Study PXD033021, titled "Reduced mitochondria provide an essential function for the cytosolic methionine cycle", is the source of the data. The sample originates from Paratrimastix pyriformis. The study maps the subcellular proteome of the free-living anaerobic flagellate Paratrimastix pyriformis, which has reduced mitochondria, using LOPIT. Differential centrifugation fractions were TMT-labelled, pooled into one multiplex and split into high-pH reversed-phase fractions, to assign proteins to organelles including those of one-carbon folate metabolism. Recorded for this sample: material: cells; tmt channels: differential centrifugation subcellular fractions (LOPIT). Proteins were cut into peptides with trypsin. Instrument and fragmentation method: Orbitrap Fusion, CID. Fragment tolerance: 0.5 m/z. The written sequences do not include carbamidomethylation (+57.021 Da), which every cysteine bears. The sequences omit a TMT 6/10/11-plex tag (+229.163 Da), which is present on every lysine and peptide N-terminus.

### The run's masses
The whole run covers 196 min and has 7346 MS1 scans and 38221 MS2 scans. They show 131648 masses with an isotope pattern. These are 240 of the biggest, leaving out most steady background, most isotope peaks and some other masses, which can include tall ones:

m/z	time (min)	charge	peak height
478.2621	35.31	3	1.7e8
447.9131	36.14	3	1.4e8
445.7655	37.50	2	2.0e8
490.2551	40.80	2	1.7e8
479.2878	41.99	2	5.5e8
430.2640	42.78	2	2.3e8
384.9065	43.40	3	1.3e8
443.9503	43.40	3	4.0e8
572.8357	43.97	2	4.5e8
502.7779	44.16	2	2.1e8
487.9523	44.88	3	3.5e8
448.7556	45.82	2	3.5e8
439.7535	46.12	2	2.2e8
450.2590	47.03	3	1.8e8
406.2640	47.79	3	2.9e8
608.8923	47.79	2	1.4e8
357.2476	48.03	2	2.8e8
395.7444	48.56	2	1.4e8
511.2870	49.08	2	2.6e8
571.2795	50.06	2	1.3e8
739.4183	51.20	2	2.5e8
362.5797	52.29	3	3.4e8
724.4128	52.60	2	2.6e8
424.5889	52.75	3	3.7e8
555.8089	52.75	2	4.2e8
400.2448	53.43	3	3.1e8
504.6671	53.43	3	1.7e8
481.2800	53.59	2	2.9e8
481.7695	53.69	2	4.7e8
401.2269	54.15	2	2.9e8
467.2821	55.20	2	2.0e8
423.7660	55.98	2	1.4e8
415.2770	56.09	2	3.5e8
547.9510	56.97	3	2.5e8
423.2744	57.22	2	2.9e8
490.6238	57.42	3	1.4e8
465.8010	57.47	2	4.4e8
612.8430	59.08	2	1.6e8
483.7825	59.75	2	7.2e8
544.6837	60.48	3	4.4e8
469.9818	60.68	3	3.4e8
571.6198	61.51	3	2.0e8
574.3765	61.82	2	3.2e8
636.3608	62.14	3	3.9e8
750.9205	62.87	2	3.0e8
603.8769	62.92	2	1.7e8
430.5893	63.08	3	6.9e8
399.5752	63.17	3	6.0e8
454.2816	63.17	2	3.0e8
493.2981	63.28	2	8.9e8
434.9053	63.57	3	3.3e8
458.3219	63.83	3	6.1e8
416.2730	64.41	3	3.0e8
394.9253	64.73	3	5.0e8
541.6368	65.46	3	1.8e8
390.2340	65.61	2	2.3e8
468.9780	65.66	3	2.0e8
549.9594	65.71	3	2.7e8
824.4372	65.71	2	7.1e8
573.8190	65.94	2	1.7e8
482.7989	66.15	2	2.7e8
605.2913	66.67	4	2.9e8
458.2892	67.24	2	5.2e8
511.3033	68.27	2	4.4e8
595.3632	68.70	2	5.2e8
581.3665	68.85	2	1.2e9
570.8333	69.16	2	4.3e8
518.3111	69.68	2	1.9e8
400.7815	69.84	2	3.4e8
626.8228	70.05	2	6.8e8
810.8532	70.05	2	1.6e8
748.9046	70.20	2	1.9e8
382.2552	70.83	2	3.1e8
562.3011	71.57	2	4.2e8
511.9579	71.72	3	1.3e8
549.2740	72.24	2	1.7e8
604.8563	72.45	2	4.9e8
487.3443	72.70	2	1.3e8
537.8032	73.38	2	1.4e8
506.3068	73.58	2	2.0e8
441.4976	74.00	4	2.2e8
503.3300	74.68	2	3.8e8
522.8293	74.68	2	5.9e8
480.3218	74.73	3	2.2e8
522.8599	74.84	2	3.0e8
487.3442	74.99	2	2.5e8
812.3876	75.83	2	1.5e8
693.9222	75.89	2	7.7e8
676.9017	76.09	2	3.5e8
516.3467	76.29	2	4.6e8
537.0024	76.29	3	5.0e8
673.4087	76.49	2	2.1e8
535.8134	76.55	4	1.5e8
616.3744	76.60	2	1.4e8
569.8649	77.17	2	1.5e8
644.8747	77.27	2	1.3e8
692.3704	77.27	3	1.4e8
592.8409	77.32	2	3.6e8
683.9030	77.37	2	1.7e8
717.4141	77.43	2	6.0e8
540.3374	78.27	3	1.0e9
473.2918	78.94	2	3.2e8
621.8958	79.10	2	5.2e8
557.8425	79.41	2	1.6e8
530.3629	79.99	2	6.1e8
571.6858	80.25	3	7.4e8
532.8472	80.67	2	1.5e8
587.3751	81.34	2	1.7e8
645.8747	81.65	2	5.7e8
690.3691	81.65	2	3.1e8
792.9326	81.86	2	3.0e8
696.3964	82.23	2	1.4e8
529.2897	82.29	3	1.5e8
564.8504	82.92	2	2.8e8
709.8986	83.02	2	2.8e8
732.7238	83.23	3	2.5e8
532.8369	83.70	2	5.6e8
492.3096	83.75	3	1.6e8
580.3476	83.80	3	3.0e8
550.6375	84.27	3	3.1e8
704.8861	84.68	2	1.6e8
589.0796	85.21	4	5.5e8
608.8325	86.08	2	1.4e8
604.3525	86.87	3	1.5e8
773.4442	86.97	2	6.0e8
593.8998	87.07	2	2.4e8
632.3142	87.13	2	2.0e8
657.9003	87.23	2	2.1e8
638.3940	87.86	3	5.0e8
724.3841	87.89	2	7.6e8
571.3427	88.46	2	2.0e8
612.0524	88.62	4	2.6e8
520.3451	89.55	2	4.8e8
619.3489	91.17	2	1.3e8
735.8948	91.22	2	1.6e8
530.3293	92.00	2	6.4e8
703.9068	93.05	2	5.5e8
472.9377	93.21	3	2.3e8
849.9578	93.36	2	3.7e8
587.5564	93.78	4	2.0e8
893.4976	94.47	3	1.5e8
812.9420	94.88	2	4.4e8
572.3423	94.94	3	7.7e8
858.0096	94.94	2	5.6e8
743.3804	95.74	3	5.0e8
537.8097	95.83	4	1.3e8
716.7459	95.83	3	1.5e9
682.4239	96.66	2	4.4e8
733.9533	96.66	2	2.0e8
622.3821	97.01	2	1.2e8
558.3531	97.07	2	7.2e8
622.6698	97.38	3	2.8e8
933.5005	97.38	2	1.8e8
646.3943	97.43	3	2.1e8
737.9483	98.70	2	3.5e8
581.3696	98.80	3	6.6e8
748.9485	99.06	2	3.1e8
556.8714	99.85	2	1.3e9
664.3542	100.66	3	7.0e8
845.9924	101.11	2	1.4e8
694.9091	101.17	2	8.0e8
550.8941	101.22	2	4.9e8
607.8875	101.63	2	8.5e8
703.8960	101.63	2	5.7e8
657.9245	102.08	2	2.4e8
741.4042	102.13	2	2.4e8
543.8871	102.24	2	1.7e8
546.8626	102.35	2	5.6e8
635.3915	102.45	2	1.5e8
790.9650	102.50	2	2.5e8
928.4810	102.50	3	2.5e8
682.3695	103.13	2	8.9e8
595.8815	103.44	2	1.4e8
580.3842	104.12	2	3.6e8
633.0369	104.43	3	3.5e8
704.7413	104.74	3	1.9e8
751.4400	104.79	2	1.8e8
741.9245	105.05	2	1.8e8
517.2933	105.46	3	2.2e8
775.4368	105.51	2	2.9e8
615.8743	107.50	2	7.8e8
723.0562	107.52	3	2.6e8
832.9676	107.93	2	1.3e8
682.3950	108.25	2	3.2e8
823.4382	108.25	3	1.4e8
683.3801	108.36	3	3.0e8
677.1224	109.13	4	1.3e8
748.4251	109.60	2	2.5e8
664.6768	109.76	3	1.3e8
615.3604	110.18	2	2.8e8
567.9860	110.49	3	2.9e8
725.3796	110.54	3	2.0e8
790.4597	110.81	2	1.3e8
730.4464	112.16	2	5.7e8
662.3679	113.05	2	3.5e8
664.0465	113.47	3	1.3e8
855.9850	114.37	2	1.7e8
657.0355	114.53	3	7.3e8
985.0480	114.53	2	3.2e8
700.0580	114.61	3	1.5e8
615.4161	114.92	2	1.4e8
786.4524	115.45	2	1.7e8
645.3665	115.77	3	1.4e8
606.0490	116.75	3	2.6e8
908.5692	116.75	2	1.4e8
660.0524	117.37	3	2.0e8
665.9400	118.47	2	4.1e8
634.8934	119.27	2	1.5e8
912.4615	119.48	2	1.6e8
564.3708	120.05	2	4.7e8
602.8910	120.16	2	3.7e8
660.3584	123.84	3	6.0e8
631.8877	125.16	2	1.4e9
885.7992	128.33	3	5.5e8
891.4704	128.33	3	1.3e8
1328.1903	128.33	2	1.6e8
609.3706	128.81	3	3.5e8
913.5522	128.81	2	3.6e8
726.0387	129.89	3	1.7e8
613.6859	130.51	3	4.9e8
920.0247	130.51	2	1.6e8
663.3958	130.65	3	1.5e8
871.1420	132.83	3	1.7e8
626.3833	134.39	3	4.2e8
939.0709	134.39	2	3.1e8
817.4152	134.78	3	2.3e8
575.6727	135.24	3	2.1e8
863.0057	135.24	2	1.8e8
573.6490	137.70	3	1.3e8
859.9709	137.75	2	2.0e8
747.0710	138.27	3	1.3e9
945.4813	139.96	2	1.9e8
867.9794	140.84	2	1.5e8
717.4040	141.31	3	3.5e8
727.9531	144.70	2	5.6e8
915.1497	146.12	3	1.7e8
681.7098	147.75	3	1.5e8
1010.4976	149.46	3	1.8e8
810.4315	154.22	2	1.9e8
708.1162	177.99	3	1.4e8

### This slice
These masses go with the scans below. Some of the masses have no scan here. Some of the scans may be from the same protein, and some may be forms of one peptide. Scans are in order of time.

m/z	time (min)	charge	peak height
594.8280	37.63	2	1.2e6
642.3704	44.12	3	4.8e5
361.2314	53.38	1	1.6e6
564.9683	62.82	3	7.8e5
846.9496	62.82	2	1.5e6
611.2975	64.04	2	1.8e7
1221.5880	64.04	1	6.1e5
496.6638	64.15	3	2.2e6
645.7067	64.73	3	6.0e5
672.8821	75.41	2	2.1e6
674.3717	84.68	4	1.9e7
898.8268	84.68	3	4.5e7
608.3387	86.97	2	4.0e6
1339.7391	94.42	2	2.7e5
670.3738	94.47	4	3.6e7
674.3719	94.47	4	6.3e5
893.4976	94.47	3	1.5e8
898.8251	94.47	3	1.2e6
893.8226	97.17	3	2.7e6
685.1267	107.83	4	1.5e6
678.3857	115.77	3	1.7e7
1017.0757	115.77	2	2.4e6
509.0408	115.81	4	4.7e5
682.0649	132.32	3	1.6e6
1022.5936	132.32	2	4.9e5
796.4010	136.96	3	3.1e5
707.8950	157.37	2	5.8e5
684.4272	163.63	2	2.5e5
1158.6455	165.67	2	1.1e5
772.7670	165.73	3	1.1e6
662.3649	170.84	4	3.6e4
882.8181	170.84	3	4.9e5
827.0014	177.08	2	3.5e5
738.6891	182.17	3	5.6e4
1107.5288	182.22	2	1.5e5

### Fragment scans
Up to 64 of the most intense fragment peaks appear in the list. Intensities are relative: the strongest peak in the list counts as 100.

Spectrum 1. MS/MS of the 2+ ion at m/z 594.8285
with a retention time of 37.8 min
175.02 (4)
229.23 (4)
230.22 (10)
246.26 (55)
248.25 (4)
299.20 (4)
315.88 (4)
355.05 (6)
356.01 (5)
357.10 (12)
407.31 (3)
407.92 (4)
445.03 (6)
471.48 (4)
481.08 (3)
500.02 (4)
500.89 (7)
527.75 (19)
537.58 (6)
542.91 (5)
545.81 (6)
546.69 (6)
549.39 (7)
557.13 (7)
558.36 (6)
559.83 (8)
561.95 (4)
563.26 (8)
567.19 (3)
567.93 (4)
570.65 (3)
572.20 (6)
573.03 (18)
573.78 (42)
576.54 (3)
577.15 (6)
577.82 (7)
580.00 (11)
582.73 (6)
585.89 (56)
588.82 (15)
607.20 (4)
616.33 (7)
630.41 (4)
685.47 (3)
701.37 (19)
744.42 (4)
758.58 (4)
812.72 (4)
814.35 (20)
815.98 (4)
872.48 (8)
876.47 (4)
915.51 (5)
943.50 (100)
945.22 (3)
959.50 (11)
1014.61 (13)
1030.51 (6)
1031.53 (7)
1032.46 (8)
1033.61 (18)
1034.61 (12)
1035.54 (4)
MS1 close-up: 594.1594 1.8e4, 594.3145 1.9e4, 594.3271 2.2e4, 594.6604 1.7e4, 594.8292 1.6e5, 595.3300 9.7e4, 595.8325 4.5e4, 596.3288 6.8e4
Best hit: SQQGALEAR
ID confidence: 0.99
Identified fragments: 943.50: b7, 585.89: parent-H2O^2, 246.26: y2, 814.35: b6, 701.37: b5, 573.03: b3, 1014.61: b8, 357.10: y3-H2O, 872.48: y8, 616.33: y6, 915.51: a7, 630.41: b4, 175.02: y1, 744.42: y7

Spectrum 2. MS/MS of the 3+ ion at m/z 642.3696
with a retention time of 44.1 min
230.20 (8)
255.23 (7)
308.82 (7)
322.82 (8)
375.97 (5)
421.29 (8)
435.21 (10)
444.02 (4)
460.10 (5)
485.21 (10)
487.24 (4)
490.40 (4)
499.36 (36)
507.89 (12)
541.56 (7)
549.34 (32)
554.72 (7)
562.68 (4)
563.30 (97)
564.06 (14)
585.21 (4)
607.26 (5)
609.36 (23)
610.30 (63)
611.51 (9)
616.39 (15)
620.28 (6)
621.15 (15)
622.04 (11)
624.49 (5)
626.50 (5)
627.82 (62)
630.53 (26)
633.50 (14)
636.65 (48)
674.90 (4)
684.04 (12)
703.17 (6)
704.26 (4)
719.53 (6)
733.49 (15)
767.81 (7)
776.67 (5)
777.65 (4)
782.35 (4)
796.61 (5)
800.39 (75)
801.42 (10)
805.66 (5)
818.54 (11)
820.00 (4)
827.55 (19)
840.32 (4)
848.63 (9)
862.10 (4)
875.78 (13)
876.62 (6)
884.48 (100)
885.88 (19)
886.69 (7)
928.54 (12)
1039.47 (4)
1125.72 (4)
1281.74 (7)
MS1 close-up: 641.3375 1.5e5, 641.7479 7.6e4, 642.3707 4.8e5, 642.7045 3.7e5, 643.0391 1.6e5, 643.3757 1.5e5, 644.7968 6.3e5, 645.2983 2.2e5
Best hit: GKPQQQPSGVSTPR
ID confidence: 0.99
Identified fragments: 563.30: b6^2, 800.39: y8, 636.65: parent-H2O^3, 499.36: b5^2, 827.55: b12^2, 616.39: y6, 733.49: b10^2, 928.54: y9, 684.04: b9^2, 818.54: b12-H2O^2, 435.21: b4^2, 801.42: y8 M+1, 322.82: b2^2, 308.82: y6^2, 1281.74: y12, 255.23: y2-NH3, 626.50: b2-H2O, 460.10: y4, 1125.72: b6, 820.00: y13^2

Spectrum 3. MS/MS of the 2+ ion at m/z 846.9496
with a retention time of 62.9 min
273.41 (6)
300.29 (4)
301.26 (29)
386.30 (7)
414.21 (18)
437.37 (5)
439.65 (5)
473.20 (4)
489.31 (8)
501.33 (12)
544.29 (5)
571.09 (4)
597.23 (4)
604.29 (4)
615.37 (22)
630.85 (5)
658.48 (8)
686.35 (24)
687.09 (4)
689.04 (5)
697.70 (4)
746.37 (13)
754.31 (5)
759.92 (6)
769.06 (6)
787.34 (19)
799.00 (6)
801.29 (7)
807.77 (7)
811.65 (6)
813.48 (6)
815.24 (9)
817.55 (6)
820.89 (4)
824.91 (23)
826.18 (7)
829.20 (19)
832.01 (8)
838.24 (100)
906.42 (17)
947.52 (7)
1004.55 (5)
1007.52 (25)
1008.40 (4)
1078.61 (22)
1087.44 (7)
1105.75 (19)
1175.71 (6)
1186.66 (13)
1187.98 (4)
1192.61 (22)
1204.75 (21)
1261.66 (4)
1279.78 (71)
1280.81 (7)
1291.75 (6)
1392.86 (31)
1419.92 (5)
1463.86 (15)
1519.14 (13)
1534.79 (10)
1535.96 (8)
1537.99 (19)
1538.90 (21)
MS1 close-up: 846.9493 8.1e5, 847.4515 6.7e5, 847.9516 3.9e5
Best hit: AISNATCGTVSQVR
ID confidence: 0.99
Identified fragments: 838.24: parent-H2O^2, 1279.78: y12, 1392.86: y13, 301.26: b1, 1007.52: y9, 686.35: b5, 615.37: b4, 1078.61: y10, 1192.61: y11, 1204.75: b10, 787.34: b6, 1105.75: b9, 414.21: b2, 906.42: y8, 1186.66: b10-H2O, 746.37: y7, 501.33: b3, 489.31: y4, 658.48: a5, 386.30: a2, 1087.44: b9-H2O, 1280.81: y12 M+1, 947.52: b7, 1291.75: b11, 1175.71: y11-NH3, 273.41: a1, 1004.55: b8, 1419.92: b12, 1008.40: y9 M+1, 1261.66: y12-H2O

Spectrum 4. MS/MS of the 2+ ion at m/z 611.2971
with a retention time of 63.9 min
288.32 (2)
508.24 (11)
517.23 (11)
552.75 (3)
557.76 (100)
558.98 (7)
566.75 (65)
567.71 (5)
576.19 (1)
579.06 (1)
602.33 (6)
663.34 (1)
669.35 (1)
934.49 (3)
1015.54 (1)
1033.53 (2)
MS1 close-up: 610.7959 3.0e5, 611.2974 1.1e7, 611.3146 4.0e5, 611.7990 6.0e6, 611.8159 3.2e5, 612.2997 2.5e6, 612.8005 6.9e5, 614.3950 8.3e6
Best hit: EEAPM(ox)ETVA
ID confidence: 0.90
Identified fragments: 602.33: parent-H2O^2, 1033.53: b7, 1015.54: b7-H2O

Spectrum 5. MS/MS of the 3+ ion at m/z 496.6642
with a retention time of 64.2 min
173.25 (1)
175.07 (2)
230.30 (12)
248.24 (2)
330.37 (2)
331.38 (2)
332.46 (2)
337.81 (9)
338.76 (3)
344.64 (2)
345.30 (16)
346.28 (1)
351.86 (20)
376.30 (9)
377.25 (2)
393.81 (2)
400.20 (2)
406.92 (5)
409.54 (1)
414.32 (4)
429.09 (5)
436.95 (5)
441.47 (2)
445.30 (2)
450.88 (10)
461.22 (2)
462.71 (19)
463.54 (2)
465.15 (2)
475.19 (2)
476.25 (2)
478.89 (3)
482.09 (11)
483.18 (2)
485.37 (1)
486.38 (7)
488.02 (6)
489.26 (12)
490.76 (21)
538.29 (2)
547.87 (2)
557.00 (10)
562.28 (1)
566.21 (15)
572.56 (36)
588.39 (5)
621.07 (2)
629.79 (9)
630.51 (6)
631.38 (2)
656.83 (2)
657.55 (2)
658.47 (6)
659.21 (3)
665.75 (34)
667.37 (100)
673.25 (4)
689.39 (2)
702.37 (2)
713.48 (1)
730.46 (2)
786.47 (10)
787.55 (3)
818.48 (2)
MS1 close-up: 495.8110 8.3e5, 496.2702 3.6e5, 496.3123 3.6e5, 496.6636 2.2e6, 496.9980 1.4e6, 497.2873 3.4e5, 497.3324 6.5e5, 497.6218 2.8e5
Best hit: DKPTVIK
ID confidence: 0.99
Identified fragments: 572.56: y6^2, 490.76: parent-H2O^3, 351.86: b2^2, 345.30: y4^2 or b1, 489.26: y2, 557.00: b6^2, 786.47: y5, 450.88: b4^2, 376.30: y1, 588.39: y3, 787.55: y5 M+1, 689.39: y4, 702.37: b2, 377.25: y1 M+1

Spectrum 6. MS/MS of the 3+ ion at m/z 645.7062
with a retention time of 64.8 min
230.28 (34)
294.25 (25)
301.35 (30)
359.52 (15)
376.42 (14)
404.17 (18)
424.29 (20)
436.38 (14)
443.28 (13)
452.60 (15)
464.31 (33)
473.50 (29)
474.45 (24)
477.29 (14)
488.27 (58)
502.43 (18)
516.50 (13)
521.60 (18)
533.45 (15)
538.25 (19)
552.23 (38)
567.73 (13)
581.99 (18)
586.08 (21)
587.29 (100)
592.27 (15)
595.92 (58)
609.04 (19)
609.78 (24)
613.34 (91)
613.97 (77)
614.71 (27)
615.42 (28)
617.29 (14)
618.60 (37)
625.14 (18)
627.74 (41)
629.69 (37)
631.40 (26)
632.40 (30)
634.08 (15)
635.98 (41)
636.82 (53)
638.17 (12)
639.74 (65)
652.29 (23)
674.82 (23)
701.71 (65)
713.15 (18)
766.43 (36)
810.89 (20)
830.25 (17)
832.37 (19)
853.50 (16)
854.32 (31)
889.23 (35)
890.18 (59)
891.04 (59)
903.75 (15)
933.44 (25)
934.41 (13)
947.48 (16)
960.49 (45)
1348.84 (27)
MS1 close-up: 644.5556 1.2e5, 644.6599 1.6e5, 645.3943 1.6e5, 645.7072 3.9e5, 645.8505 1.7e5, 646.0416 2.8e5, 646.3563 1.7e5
Best hit: KPYQGASIVEQTR
ID confidence: 0.99
Identified fragments: 587.29: b1, 639.74: parent-H2O^3, 701.71: b9^2, 595.92: b7^2, 488.27: b4^2, 960.49: y9, 552.23: b6^2, 766.43: b10^2, 632.40: y5, 1348.84: y12, 294.25: b1^2, 652.29: b8^2, 674.82: y12^2, 424.29: b3^2, 832.37: y7, 404.17: y3, 452.60: y8^2, 533.45: y4, 443.28: y8-H2O^2

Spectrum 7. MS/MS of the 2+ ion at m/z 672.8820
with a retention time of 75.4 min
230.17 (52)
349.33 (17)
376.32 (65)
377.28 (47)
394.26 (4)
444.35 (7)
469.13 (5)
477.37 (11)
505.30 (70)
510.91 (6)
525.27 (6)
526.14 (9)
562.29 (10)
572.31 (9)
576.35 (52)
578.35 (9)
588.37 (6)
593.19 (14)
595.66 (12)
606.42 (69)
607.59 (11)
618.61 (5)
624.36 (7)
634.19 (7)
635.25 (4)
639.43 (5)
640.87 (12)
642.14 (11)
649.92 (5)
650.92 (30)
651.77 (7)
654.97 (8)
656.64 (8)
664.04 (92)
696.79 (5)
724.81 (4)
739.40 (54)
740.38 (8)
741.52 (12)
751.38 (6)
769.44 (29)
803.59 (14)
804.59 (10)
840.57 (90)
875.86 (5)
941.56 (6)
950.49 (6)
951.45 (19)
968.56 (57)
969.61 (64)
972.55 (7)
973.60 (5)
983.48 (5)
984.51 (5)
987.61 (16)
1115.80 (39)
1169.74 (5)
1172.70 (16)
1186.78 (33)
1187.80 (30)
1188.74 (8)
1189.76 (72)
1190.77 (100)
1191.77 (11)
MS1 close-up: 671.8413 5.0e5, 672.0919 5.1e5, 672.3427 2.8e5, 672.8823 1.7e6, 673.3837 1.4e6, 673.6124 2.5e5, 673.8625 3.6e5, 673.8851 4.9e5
Best hit: FQTYAEK
ID confidence: 0.99
Identified fragments: 664.04: parent-H2O^2, 840.57: y5, 505.30: b2 or y2, 606.42: b3, 376.32: y1, 969.61: b6, 968.56: y6, 739.40: y4, 576.35: y3, 769.44: b4, 951.45: b6-H2O or y6-NH3, 349.33: a1, 477.37: a2, 607.59: b3 M+1, 578.35: a3, 740.38: y4 M+1, 751.38: b4-H2O, 950.49: y6-H2O, 588.37: b3-H2O, 941.56: a6

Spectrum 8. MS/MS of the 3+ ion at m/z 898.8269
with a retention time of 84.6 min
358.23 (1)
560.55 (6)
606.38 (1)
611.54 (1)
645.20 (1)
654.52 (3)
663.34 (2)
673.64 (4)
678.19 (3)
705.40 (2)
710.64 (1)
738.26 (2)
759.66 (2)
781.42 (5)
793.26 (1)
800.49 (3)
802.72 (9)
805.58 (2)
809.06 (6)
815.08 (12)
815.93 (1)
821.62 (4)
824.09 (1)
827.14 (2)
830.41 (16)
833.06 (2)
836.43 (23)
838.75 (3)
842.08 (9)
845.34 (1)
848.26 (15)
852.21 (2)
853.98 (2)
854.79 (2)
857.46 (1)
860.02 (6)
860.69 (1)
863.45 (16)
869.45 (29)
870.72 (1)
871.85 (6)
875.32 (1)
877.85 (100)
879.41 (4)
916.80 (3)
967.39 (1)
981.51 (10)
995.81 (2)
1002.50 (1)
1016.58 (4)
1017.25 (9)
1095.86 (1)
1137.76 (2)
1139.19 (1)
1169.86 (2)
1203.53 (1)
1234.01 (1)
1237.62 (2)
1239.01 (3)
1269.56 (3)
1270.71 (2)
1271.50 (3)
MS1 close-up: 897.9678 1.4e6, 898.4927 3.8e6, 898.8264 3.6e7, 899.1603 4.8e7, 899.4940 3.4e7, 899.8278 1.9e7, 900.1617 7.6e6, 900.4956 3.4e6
Best hit: QFTVGKPEKEEAPM(ox)ETVA
ID confidence: 0.90
Identified fragments: 869.45: b17^3, 836.43: b16^3, 863.45: y8, 981.51: b11^2, 802.72: b15^3, 560.55: b6^2, 1016.58: b12^2, 673.64: b8^2, 916.80: b10^2, 663.34: y6

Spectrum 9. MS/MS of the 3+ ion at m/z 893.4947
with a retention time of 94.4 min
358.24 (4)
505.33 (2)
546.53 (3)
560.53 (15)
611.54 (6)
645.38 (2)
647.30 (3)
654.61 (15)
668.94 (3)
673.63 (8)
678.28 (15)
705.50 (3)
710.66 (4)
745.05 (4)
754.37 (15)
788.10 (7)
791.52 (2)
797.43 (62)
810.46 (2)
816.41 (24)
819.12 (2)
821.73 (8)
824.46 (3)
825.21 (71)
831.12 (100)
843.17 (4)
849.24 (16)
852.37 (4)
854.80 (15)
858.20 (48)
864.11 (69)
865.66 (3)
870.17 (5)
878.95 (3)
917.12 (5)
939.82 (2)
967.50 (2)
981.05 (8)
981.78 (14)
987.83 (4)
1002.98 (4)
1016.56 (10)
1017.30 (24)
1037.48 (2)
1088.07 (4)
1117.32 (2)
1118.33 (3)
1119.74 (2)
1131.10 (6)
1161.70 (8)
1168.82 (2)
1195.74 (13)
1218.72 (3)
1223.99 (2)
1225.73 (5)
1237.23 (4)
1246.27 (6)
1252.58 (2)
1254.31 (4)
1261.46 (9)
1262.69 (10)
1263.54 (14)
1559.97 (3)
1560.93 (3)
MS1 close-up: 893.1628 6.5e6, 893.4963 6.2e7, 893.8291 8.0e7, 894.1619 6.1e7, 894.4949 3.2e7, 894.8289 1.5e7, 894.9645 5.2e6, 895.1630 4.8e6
Relative to scan 8, the neutral mass is about 16.00 Da lighter. Recurring here: that scan's b6^2, b8^2, b11^2 and b12^2. Shifted by that mass, divided by the ion's charge: that scan's b15^3 to 797.43, b16^3 to 831.12, b17^3 to 864.11, y6 to 647.30.
Best hit: QFTVGKPEKEEAPMETVA
ID confidence: 0.90
Identified fragments: 831.12: b16^3, 864.11: b17^3, 797.43: b15^3, 678.28: b12^3, 754.37: b14^3, 560.53: b6^2, 654.61: b11^3, 1016.56: b12^2, 673.63: b8^2, 981.05: b11^2, 987.83: y14^2, 358.24: b1, 1559.97: y12, 647.30: y6, 1560.93: y12 M+1, 705.50: b4, 505.33: b2, 1119.74: b6

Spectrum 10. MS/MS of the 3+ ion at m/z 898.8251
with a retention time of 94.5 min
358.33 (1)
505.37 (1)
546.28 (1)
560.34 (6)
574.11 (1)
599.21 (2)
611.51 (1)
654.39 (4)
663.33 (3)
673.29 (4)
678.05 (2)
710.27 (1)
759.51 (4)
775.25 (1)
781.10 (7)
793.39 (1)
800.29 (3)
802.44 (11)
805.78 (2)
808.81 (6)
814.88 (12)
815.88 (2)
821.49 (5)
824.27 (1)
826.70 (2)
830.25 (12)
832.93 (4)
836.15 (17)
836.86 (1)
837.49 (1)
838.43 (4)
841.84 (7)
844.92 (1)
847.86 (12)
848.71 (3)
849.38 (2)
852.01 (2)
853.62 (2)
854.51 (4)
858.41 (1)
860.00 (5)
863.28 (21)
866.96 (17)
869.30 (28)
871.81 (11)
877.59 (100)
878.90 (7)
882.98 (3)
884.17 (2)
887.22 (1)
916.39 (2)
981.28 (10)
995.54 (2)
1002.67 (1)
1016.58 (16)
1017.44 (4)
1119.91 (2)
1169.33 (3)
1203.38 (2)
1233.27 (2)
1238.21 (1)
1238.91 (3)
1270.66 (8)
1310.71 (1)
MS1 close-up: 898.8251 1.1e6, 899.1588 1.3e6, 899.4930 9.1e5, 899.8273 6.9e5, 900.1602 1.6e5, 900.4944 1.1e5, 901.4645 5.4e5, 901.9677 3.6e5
The same precursor as scan 8, but 10 min later. Recurring here: scan 8's b6^2, b11^2, b12^2, b15^3, b16^3, b17^3, y6 and y8.
Best hit: QFTVGKPEKEEAPM(ox)ETVA
ID confidence: 0.90
Identified fragments: 869.30: b17^3, 863.28: y8, 836.15: b16^3, 1016.58: b12^2, 830.25: b16-H2O^3, 802.44: b15^3, 981.28: b11^2, 560.34: b6^2, 663.33: y6, 1169.33: y17^2, 852.01: b9^2

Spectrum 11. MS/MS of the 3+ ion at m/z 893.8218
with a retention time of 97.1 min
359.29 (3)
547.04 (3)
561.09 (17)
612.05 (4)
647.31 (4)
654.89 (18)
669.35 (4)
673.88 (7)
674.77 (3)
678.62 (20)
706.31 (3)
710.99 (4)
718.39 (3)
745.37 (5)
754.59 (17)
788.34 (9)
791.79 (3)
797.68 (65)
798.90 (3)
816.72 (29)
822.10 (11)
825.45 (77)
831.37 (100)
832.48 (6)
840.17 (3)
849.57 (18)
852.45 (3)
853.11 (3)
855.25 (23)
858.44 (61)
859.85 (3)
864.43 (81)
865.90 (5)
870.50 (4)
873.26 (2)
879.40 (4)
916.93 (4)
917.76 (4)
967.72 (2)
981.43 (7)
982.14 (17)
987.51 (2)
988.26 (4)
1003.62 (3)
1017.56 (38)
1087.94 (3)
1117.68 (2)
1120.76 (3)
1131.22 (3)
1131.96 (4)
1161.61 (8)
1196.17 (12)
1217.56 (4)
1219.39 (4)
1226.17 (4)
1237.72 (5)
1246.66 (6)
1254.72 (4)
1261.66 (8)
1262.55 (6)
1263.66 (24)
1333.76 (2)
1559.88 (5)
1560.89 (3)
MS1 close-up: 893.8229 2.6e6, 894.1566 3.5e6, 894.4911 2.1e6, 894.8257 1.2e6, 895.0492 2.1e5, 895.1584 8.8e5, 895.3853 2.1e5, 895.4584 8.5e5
Against scan 9, this peptide measures about 0.98 Da heavier. The peaks in common include that scan's b12^3, b14^3, b15^3, b16^3, b17^3, y6, y12 and y14^2.
Best hit: Q(deam)FTVGKPEKEEAPMETVA
ID confidence: 0.85
Identified fragments: 831.37: b16^3, 864.43: b17^3, 797.68: b15^3, 1017.56: b12^2, 678.62: b12^3, 654.89: b11^3, 754.59: b14^3, 561.09: b6^2, 673.88: b8^2, 1559.88: y12, 745.37: b5-H2O, 647.31: y6, 1217.56: b7, 706.31: b4, 852.45: b9^2, 1131.22: b14^2, 1120.76: b6, 1560.89: y12 M+1, 718.39: y7, 359.29: b1, 987.51: y14^2, 1333.76: y10

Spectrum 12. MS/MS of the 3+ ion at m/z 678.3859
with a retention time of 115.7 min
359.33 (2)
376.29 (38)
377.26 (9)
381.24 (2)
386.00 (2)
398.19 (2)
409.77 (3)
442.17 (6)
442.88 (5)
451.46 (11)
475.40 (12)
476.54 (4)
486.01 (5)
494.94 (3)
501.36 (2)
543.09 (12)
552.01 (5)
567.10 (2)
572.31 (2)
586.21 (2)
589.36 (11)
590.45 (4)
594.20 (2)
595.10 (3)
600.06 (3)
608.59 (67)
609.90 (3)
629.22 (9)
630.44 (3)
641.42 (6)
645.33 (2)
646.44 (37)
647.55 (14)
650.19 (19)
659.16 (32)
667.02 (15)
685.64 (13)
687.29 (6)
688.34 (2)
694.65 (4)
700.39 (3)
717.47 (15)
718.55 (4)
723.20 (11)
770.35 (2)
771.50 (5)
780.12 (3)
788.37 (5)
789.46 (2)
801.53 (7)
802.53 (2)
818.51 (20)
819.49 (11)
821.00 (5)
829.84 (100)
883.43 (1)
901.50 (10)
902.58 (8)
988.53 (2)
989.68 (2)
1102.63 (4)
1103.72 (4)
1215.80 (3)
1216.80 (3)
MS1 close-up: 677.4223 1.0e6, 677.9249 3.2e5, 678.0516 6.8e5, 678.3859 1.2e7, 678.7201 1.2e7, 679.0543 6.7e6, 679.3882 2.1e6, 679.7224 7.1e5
Best hit: EAAWTISNITAGNVK
ID confidence: 0.99
Identified fragments: 829.84: b14^2, 608.59: b9^2, 376.29: y1, 646.44: y4, 659.16: b10^2, 818.51: y6, 717.47: y5, 647.55: y4 M+1, 685.64: b11-H2O^2, 475.40: y2, 543.09: b8-H2O^2, 589.36: y3, 819.49: y6 M+1, 451.46: b6^2, 723.20: b12^2, 901.50: b6, 377.26: y1 M+1, 801.53: y6-NH3, 687.29: b4, 788.37: b5, 718.55: y5 M+1, 476.54: y2 M+1, 1102.63: b8, 590.45: y3 M+1, 494.94: b7^2, 700.39: y5-NH3, 780.12: b13^2, 1215.80: b9, 409.77: y6^2, 789.46: b5 M+1, 988.53: b7, 501.36: b3, 688.34: b4 M+1, 989.68: b7 M+1

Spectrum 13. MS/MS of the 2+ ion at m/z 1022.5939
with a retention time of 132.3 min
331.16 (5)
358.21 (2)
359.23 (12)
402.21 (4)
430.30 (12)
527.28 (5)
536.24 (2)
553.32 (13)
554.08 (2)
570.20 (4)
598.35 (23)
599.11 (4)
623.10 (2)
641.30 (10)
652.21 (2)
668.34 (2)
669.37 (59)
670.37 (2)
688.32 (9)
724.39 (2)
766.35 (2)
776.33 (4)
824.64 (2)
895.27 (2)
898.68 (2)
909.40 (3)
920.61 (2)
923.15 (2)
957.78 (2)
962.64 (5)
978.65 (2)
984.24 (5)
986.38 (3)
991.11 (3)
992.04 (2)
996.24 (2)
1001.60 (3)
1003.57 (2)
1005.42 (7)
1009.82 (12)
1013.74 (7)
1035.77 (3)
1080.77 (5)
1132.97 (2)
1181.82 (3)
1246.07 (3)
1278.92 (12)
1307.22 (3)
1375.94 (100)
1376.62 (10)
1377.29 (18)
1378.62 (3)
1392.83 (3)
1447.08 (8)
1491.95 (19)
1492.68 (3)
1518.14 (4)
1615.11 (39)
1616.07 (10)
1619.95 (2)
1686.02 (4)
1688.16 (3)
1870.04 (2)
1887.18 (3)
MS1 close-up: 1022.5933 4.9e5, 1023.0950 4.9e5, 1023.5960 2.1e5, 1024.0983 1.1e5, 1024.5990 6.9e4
Best hit: EAPAAPPTAPLFVPPLAR
ID confidence: 0.99
Identified fragments: 1375.94: y13, 669.37: b5, 1615.11: y16, 598.35: b4, 1491.95: b13, 553.32: y5, 1009.82: y9, 430.30: b2, 359.23: b1 or y3, 1278.92: y12, 641.30: a5, 1616.07: y16 M+1, 688.32: y13^2, 1447.08: y14, 1013.74: parent-H2O^2, 527.28: b3, 331.16: a1, 1080.77: y10, 402.21: a2, 1392.83: b12, 1035.77: b9, 1181.82: y11, 536.24: y5-NH3, 670.37: b5 M+1, 1870.04: b17

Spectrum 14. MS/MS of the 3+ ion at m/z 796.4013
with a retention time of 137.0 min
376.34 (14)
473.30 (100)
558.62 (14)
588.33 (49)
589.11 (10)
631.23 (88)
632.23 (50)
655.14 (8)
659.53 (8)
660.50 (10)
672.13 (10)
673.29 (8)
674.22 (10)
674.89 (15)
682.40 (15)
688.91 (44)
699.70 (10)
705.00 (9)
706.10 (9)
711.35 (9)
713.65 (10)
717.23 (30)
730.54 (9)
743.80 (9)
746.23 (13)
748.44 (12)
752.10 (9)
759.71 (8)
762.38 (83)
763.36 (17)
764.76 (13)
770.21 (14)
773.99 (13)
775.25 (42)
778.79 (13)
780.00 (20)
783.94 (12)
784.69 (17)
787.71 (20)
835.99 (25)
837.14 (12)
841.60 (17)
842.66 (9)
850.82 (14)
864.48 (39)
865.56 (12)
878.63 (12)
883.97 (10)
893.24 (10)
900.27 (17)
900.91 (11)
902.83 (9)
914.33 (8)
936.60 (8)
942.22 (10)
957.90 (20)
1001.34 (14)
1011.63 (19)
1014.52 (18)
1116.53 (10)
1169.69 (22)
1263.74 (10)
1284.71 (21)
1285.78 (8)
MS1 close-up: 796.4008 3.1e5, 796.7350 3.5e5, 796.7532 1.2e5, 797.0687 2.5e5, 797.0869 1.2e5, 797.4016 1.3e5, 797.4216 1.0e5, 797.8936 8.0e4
Best hit: CIQPLCDM(ox)LFFEDPK
ID confidence: 0.99
Identified fragments: 473.30: y2, 631.23: b3, 762.38: b10^2, 588.33: y3, 688.91: b9^2, 864.48: y5, 717.23: y4, 835.99: b11^2, 957.90: b13^2, 1011.63: y6, 841.60: b5, 376.34: y1, 1001.34: b6, 773.99: y10^2, 865.56: y5 M+1, 1116.53: b7, 1263.74: b8, 842.66: b5 M+1, 711.35: b4-NH3

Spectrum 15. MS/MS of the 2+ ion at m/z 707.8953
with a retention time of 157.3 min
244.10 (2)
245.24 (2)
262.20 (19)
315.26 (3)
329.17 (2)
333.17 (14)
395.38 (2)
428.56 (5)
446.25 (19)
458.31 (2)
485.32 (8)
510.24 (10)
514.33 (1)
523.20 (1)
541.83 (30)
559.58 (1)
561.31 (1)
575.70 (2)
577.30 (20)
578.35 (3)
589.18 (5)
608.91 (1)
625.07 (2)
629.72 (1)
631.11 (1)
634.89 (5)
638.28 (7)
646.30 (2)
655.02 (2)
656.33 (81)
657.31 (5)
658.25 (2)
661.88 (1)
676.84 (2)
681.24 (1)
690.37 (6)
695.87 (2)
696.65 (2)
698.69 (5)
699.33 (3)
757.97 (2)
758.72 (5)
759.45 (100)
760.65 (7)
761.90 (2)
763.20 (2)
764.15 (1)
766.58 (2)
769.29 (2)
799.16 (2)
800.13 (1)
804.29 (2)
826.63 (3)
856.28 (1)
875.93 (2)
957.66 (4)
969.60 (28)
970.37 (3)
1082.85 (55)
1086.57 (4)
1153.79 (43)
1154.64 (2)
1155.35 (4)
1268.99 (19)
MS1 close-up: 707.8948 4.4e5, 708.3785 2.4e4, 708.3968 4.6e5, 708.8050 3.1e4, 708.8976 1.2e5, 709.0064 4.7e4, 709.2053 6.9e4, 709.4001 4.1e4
Best hit: VEMGLPLLADQ
ID confidence: 0.99
Identified fragments: 759.45: b5, 656.33: y6, 1082.85: b8, 1153.79: b9, 969.60: b7, 262.20: y2, 446.25: y4, 1268.99: b10, 333.17: y3, 638.28: y6-H2O, 657.31: y6 M+1, 589.18: b3, 957.66: y9, 1086.57: y10, 826.63: y8, 315.26: y3-H2O, 1154.64: b9 M+1, 245.24: y2-NH3, 646.30: b4, 329.17: b1, 244.10: y2-H2O

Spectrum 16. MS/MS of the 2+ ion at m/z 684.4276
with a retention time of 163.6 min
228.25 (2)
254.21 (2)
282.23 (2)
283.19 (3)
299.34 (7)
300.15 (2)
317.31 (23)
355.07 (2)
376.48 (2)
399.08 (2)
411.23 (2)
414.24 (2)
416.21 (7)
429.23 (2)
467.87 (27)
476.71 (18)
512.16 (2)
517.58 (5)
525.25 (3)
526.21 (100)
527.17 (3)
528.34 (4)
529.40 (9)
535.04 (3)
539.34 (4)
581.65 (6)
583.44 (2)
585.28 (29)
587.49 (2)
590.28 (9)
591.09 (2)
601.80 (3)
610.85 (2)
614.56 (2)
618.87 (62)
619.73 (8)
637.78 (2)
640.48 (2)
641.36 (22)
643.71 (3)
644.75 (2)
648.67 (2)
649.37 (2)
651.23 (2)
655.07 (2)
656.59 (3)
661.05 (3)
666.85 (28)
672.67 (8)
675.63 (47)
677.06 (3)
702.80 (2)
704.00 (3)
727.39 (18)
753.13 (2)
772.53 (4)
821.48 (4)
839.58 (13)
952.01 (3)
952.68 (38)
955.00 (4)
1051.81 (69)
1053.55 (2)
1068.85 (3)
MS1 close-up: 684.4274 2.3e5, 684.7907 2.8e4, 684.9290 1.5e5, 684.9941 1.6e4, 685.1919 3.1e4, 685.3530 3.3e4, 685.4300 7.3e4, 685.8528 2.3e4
Best hit: LANLPTLVQGL
ID confidence: 0.99
Identified fragments: 1051.81: b8, 675.63: parent-H2O^2, 952.68: b7, 317.31: y3, 641.36: b4, 727.39: y7, 839.58: b6, 529.40: y5, 299.34: y3-H2O, 416.21: y4, 528.34: b3, 821.48: b6-H2O, 414.24: b2

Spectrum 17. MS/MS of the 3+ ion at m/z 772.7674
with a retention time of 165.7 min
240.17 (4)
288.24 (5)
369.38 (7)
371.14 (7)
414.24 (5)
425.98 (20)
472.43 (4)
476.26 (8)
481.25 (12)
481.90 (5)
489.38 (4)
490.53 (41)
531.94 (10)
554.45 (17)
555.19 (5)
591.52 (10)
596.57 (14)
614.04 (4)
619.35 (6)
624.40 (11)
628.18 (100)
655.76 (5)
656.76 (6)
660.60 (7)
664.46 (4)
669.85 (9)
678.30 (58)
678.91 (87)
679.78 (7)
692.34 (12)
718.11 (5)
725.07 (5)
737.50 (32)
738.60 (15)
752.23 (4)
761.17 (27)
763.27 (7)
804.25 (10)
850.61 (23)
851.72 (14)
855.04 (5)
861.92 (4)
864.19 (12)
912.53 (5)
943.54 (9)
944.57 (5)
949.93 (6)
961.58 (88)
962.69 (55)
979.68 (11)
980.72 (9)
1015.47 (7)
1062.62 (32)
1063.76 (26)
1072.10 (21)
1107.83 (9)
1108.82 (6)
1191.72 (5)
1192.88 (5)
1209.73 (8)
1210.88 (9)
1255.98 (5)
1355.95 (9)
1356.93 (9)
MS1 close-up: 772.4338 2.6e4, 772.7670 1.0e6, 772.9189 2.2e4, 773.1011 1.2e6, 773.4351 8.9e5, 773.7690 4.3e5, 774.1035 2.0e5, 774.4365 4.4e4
Best hit: ALPLILEQFTPTATDGMIR
ID confidence: 0.99
Identified fragments: 628.18: b9^2, 961.58: y9, 678.91: b10^2, 962.69: y9 M+1, 490.53: b7^2, 1062.62: y10, 737.50: b5, 1063.76: y10 M+1, 850.61: b6, 425.98: b6^2, 554.45: b8^2, 738.60: b5 M+1, 851.72: b6 M+1, 692.34: y6, 481.25: y9^2, 624.40: b4, 979.68: b7, 804.25: b13-H2O^2, 531.94: y10^2, 1355.95: b10, 1356.93: b10 M+1, 1107.83: b8, 1209.73: y11, 476.26: y4, 763.27: y7, 1108.82: b8 M+1, 718.11: b11-H2O^2, 414.24: b2, 288.24: y2, 472.43: y9-H2O^2

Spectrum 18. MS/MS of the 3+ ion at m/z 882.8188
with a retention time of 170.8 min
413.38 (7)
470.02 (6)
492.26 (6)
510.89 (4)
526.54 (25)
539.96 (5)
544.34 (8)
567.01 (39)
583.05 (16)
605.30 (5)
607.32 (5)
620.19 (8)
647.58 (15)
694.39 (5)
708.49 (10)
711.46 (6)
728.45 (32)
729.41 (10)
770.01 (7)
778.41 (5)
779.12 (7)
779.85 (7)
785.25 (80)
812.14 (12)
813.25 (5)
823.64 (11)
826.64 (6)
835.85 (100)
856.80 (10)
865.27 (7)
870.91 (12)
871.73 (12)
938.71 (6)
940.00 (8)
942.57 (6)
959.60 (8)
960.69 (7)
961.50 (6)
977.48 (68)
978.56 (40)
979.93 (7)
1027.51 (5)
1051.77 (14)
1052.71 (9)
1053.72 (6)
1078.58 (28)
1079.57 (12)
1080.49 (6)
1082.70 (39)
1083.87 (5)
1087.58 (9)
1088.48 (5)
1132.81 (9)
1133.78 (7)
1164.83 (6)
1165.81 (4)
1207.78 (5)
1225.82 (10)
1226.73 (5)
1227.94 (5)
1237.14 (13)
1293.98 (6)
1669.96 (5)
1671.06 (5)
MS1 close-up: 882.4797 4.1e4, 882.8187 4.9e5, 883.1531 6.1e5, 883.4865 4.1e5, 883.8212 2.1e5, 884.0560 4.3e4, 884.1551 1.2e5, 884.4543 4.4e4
Best hit: SLNALPLILEQFTPTATDGM(ox)IR
ID confidence: 0.99
Identified fragments: 835.85: b13^2, 785.25: b12^2, 977.48: y9, 978.56: y9 M+1, 728.45: b5, 1078.58: y10, 526.54: b8^2 or b3-H2O, 583.05: b9^2, 647.58: b10^2, 1051.77: b8, 1237.14: b21^2, 1079.57: y10 M+1, 729.41: b5 M+1, 1225.82: y11, 708.49: y6, 1052.71: b8 M+1, 544.34: b3, 959.60: y9-H2O, 938.71: b7, 492.26: y4, 1293.98: b10, 1164.83: b9, 826.64: b13-H2O^2, 539.96: y10^2, 1669.96: b13, 1671.06: b13 M+1, 607.32: y5, 1227.94: b21-H2O^2, 1226.73: y11 M+1

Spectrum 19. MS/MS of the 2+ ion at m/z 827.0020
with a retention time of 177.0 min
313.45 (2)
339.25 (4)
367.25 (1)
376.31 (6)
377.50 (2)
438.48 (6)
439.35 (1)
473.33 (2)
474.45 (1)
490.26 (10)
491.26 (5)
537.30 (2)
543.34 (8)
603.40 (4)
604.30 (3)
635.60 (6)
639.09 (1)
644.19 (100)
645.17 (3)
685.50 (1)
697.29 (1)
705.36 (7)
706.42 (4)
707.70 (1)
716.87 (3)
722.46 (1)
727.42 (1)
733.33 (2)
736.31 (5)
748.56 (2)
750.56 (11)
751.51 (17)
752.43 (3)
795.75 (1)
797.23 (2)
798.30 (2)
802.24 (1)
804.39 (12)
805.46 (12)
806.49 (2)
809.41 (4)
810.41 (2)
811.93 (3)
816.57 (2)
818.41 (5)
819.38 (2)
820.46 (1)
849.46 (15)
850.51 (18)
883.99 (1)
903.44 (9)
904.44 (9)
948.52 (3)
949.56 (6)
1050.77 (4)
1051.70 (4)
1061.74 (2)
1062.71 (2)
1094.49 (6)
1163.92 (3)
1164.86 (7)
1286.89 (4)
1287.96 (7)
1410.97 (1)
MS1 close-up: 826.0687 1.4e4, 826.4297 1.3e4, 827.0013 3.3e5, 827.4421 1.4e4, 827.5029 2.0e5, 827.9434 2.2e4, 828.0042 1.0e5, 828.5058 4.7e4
Best hit: not identified

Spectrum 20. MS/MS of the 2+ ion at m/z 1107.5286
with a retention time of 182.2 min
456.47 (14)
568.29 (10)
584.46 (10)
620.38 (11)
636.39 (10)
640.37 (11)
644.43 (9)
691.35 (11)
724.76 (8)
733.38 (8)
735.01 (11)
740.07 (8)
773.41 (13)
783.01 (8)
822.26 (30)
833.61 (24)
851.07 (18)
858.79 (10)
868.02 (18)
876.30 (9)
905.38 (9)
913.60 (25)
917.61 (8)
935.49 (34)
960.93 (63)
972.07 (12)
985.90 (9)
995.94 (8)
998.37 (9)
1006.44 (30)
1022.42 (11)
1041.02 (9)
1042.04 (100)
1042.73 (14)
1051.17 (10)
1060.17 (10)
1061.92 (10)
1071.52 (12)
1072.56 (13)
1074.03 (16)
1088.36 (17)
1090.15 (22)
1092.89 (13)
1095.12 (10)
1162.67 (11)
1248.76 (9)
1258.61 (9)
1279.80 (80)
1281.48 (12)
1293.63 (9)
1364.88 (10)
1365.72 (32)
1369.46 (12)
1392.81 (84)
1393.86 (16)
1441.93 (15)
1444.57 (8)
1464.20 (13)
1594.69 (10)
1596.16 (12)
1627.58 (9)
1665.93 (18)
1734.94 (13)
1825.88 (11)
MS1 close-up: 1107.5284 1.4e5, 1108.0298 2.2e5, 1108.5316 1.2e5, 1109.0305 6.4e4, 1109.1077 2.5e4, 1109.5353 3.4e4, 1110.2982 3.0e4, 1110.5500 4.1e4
Best hit: LIYSDDEDVLSDACWAL
ID confidence: 0.99
Identified fragments: 1392.81: b10, 1279.80: b9, 935.49: y8, 1665.93: b13, 1393.86: b10 M+1, 456.47: b2, 1825.88: b14, 1162.67: b8-H2O, 620.38: y5

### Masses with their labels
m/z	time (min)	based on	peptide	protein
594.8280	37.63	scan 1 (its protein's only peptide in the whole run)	SQQGALEAR	Uncharacterized protein (A0ABQ8UIM6) (rests on one peptide)
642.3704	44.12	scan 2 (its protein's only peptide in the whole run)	GKPQQQPSGVSTPR	Uncharacterized protein (A0ABQ8UJJ6) (rests on one peptide)
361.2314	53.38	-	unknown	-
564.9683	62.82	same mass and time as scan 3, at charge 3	AISNATCGTVSQVR	Importin subunit alpha (A0ABQ8UV00)
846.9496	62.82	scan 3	AISNATCGTVSQVR	Importin subunit alpha (A0ABQ8UV00)
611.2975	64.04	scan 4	EEAPM(ox)ETVA	60S ribosomal protein L3 (A0ABQ8UBZ4)
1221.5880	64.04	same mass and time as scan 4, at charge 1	EEAPM(ox)ETVA	60S ribosomal protein L3 (A0ABQ8UBZ4)
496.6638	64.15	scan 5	DKPTVIK	60S ribosomal protein L3 (A0ABQ8UBZ4)
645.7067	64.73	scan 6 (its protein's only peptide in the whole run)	KPYQGASIVEQTR	Serine/Threonine protein kinases family protein (A0ABQ8UQF0) (rests on one peptide)
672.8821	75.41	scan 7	FQTYAEK	60S ribosomal protein L3 (A0ABQ8UBZ4)
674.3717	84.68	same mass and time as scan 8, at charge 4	QFTVGKPEKEEAPM(ox)ETVA	60S ribosomal protein L3 (A0ABQ8UBZ4)
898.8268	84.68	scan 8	QFTVGKPEKEEAPM(ox)ETVA	60S ribosomal protein L3 (A0ABQ8UBZ4)
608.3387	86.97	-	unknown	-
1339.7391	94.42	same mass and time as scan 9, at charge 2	QFTVGKPEKEEAPMETVA	60S ribosomal protein L3 (A0ABQ8UBZ4)
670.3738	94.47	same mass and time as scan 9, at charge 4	QFTVGKPEKEEAPMETVA	60S ribosomal protein L3 (A0ABQ8UBZ4)
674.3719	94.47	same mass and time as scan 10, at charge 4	QFTVGKPEKEEAPM(ox)ETVA	60S ribosomal protein L3 (A0ABQ8UBZ4)
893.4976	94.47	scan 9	QFTVGKPEKEEAPMETVA	60S ribosomal protein L3 (A0ABQ8UBZ4)
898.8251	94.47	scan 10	QFTVGKPEKEEAPM(ox)ETVA	60S ribosomal protein L3 (A0ABQ8UBZ4)
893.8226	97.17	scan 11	Q(deam)FTVGKPEKEEAPMETVA	60S ribosomal protein L3 (A0ABQ8UBZ4)
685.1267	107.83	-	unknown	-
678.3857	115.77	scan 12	EAAWTISNITAGNVK	Importin subunit alpha (A0ABQ8UV00)
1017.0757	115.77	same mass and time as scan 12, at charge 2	EAAWTISNITAGNVK	Importin subunit alpha (A0ABQ8UV00)
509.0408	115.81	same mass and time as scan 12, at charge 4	EAAWTISNITAGNVK	Importin subunit alpha (A0ABQ8UV00)
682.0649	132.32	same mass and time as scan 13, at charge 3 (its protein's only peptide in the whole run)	EAPAAPPTAPLFVPPLAR	Uncharacterized protein (A0ABQ8ULI4) (rests on one peptide)
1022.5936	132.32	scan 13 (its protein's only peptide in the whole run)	EAPAAPPTAPLFVPPLAR	Uncharacterized protein (A0ABQ8ULI4) (rests on one peptide)
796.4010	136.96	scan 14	CIQPLCDM(ox)LFFEDPK	Importin subunit alpha (A0ABQ8UV00)
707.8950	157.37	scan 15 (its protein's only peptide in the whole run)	VEMGLPLLADQ	Multi Antimicrobial Extrusion (A0ABQ8U7V5) (rests on one peptide)
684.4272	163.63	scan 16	LANLPTLVQGL	Importin subunit alpha (A0ABQ8UV00)
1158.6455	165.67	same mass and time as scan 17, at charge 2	ALPLILEQFTPTATDGMIR	Importin subunit alpha (A0ABQ8UV00)
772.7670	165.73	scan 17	ALPLILEQFTPTATDGMIR	Importin subunit alpha (A0ABQ8UV00)
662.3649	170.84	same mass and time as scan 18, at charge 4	SLNALPLILEQFTPTATDGM(ox)IR	Importin subunit alpha (A0ABQ8UV00)
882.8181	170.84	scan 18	SLNALPLILEQFTPTATDGM(ox)IR	Importin subunit alpha (A0ABQ8UV00)
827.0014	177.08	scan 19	unknown	-
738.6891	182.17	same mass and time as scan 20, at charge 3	LIYSDDEDVLSDACWAL	Importin subunit alpha (A0ABQ8UV00)
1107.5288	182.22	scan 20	LIYSDDEDVLSDACWAL	Importin subunit alpha (A0ABQ8UV00)

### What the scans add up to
- Scans 3, 12, 14, 16, 17, 18 and 20: 7 peptides of Importin subunit alpha (PAPYR_148, A0ABQ8UV00). These scans cover residues 75-85, 202-223, 252-268, 347-361, 393-406 and 413-427 of its 590 residues.
- Scans 4, 5, 7, 8, 9, 10 and 11: 4 peptides of 60S ribosomal protein L3 (PAPYR_9099, A0ABQ8UBZ4). These scans cover residues 345-351, 364-370 and 373-390 of its 390 residues.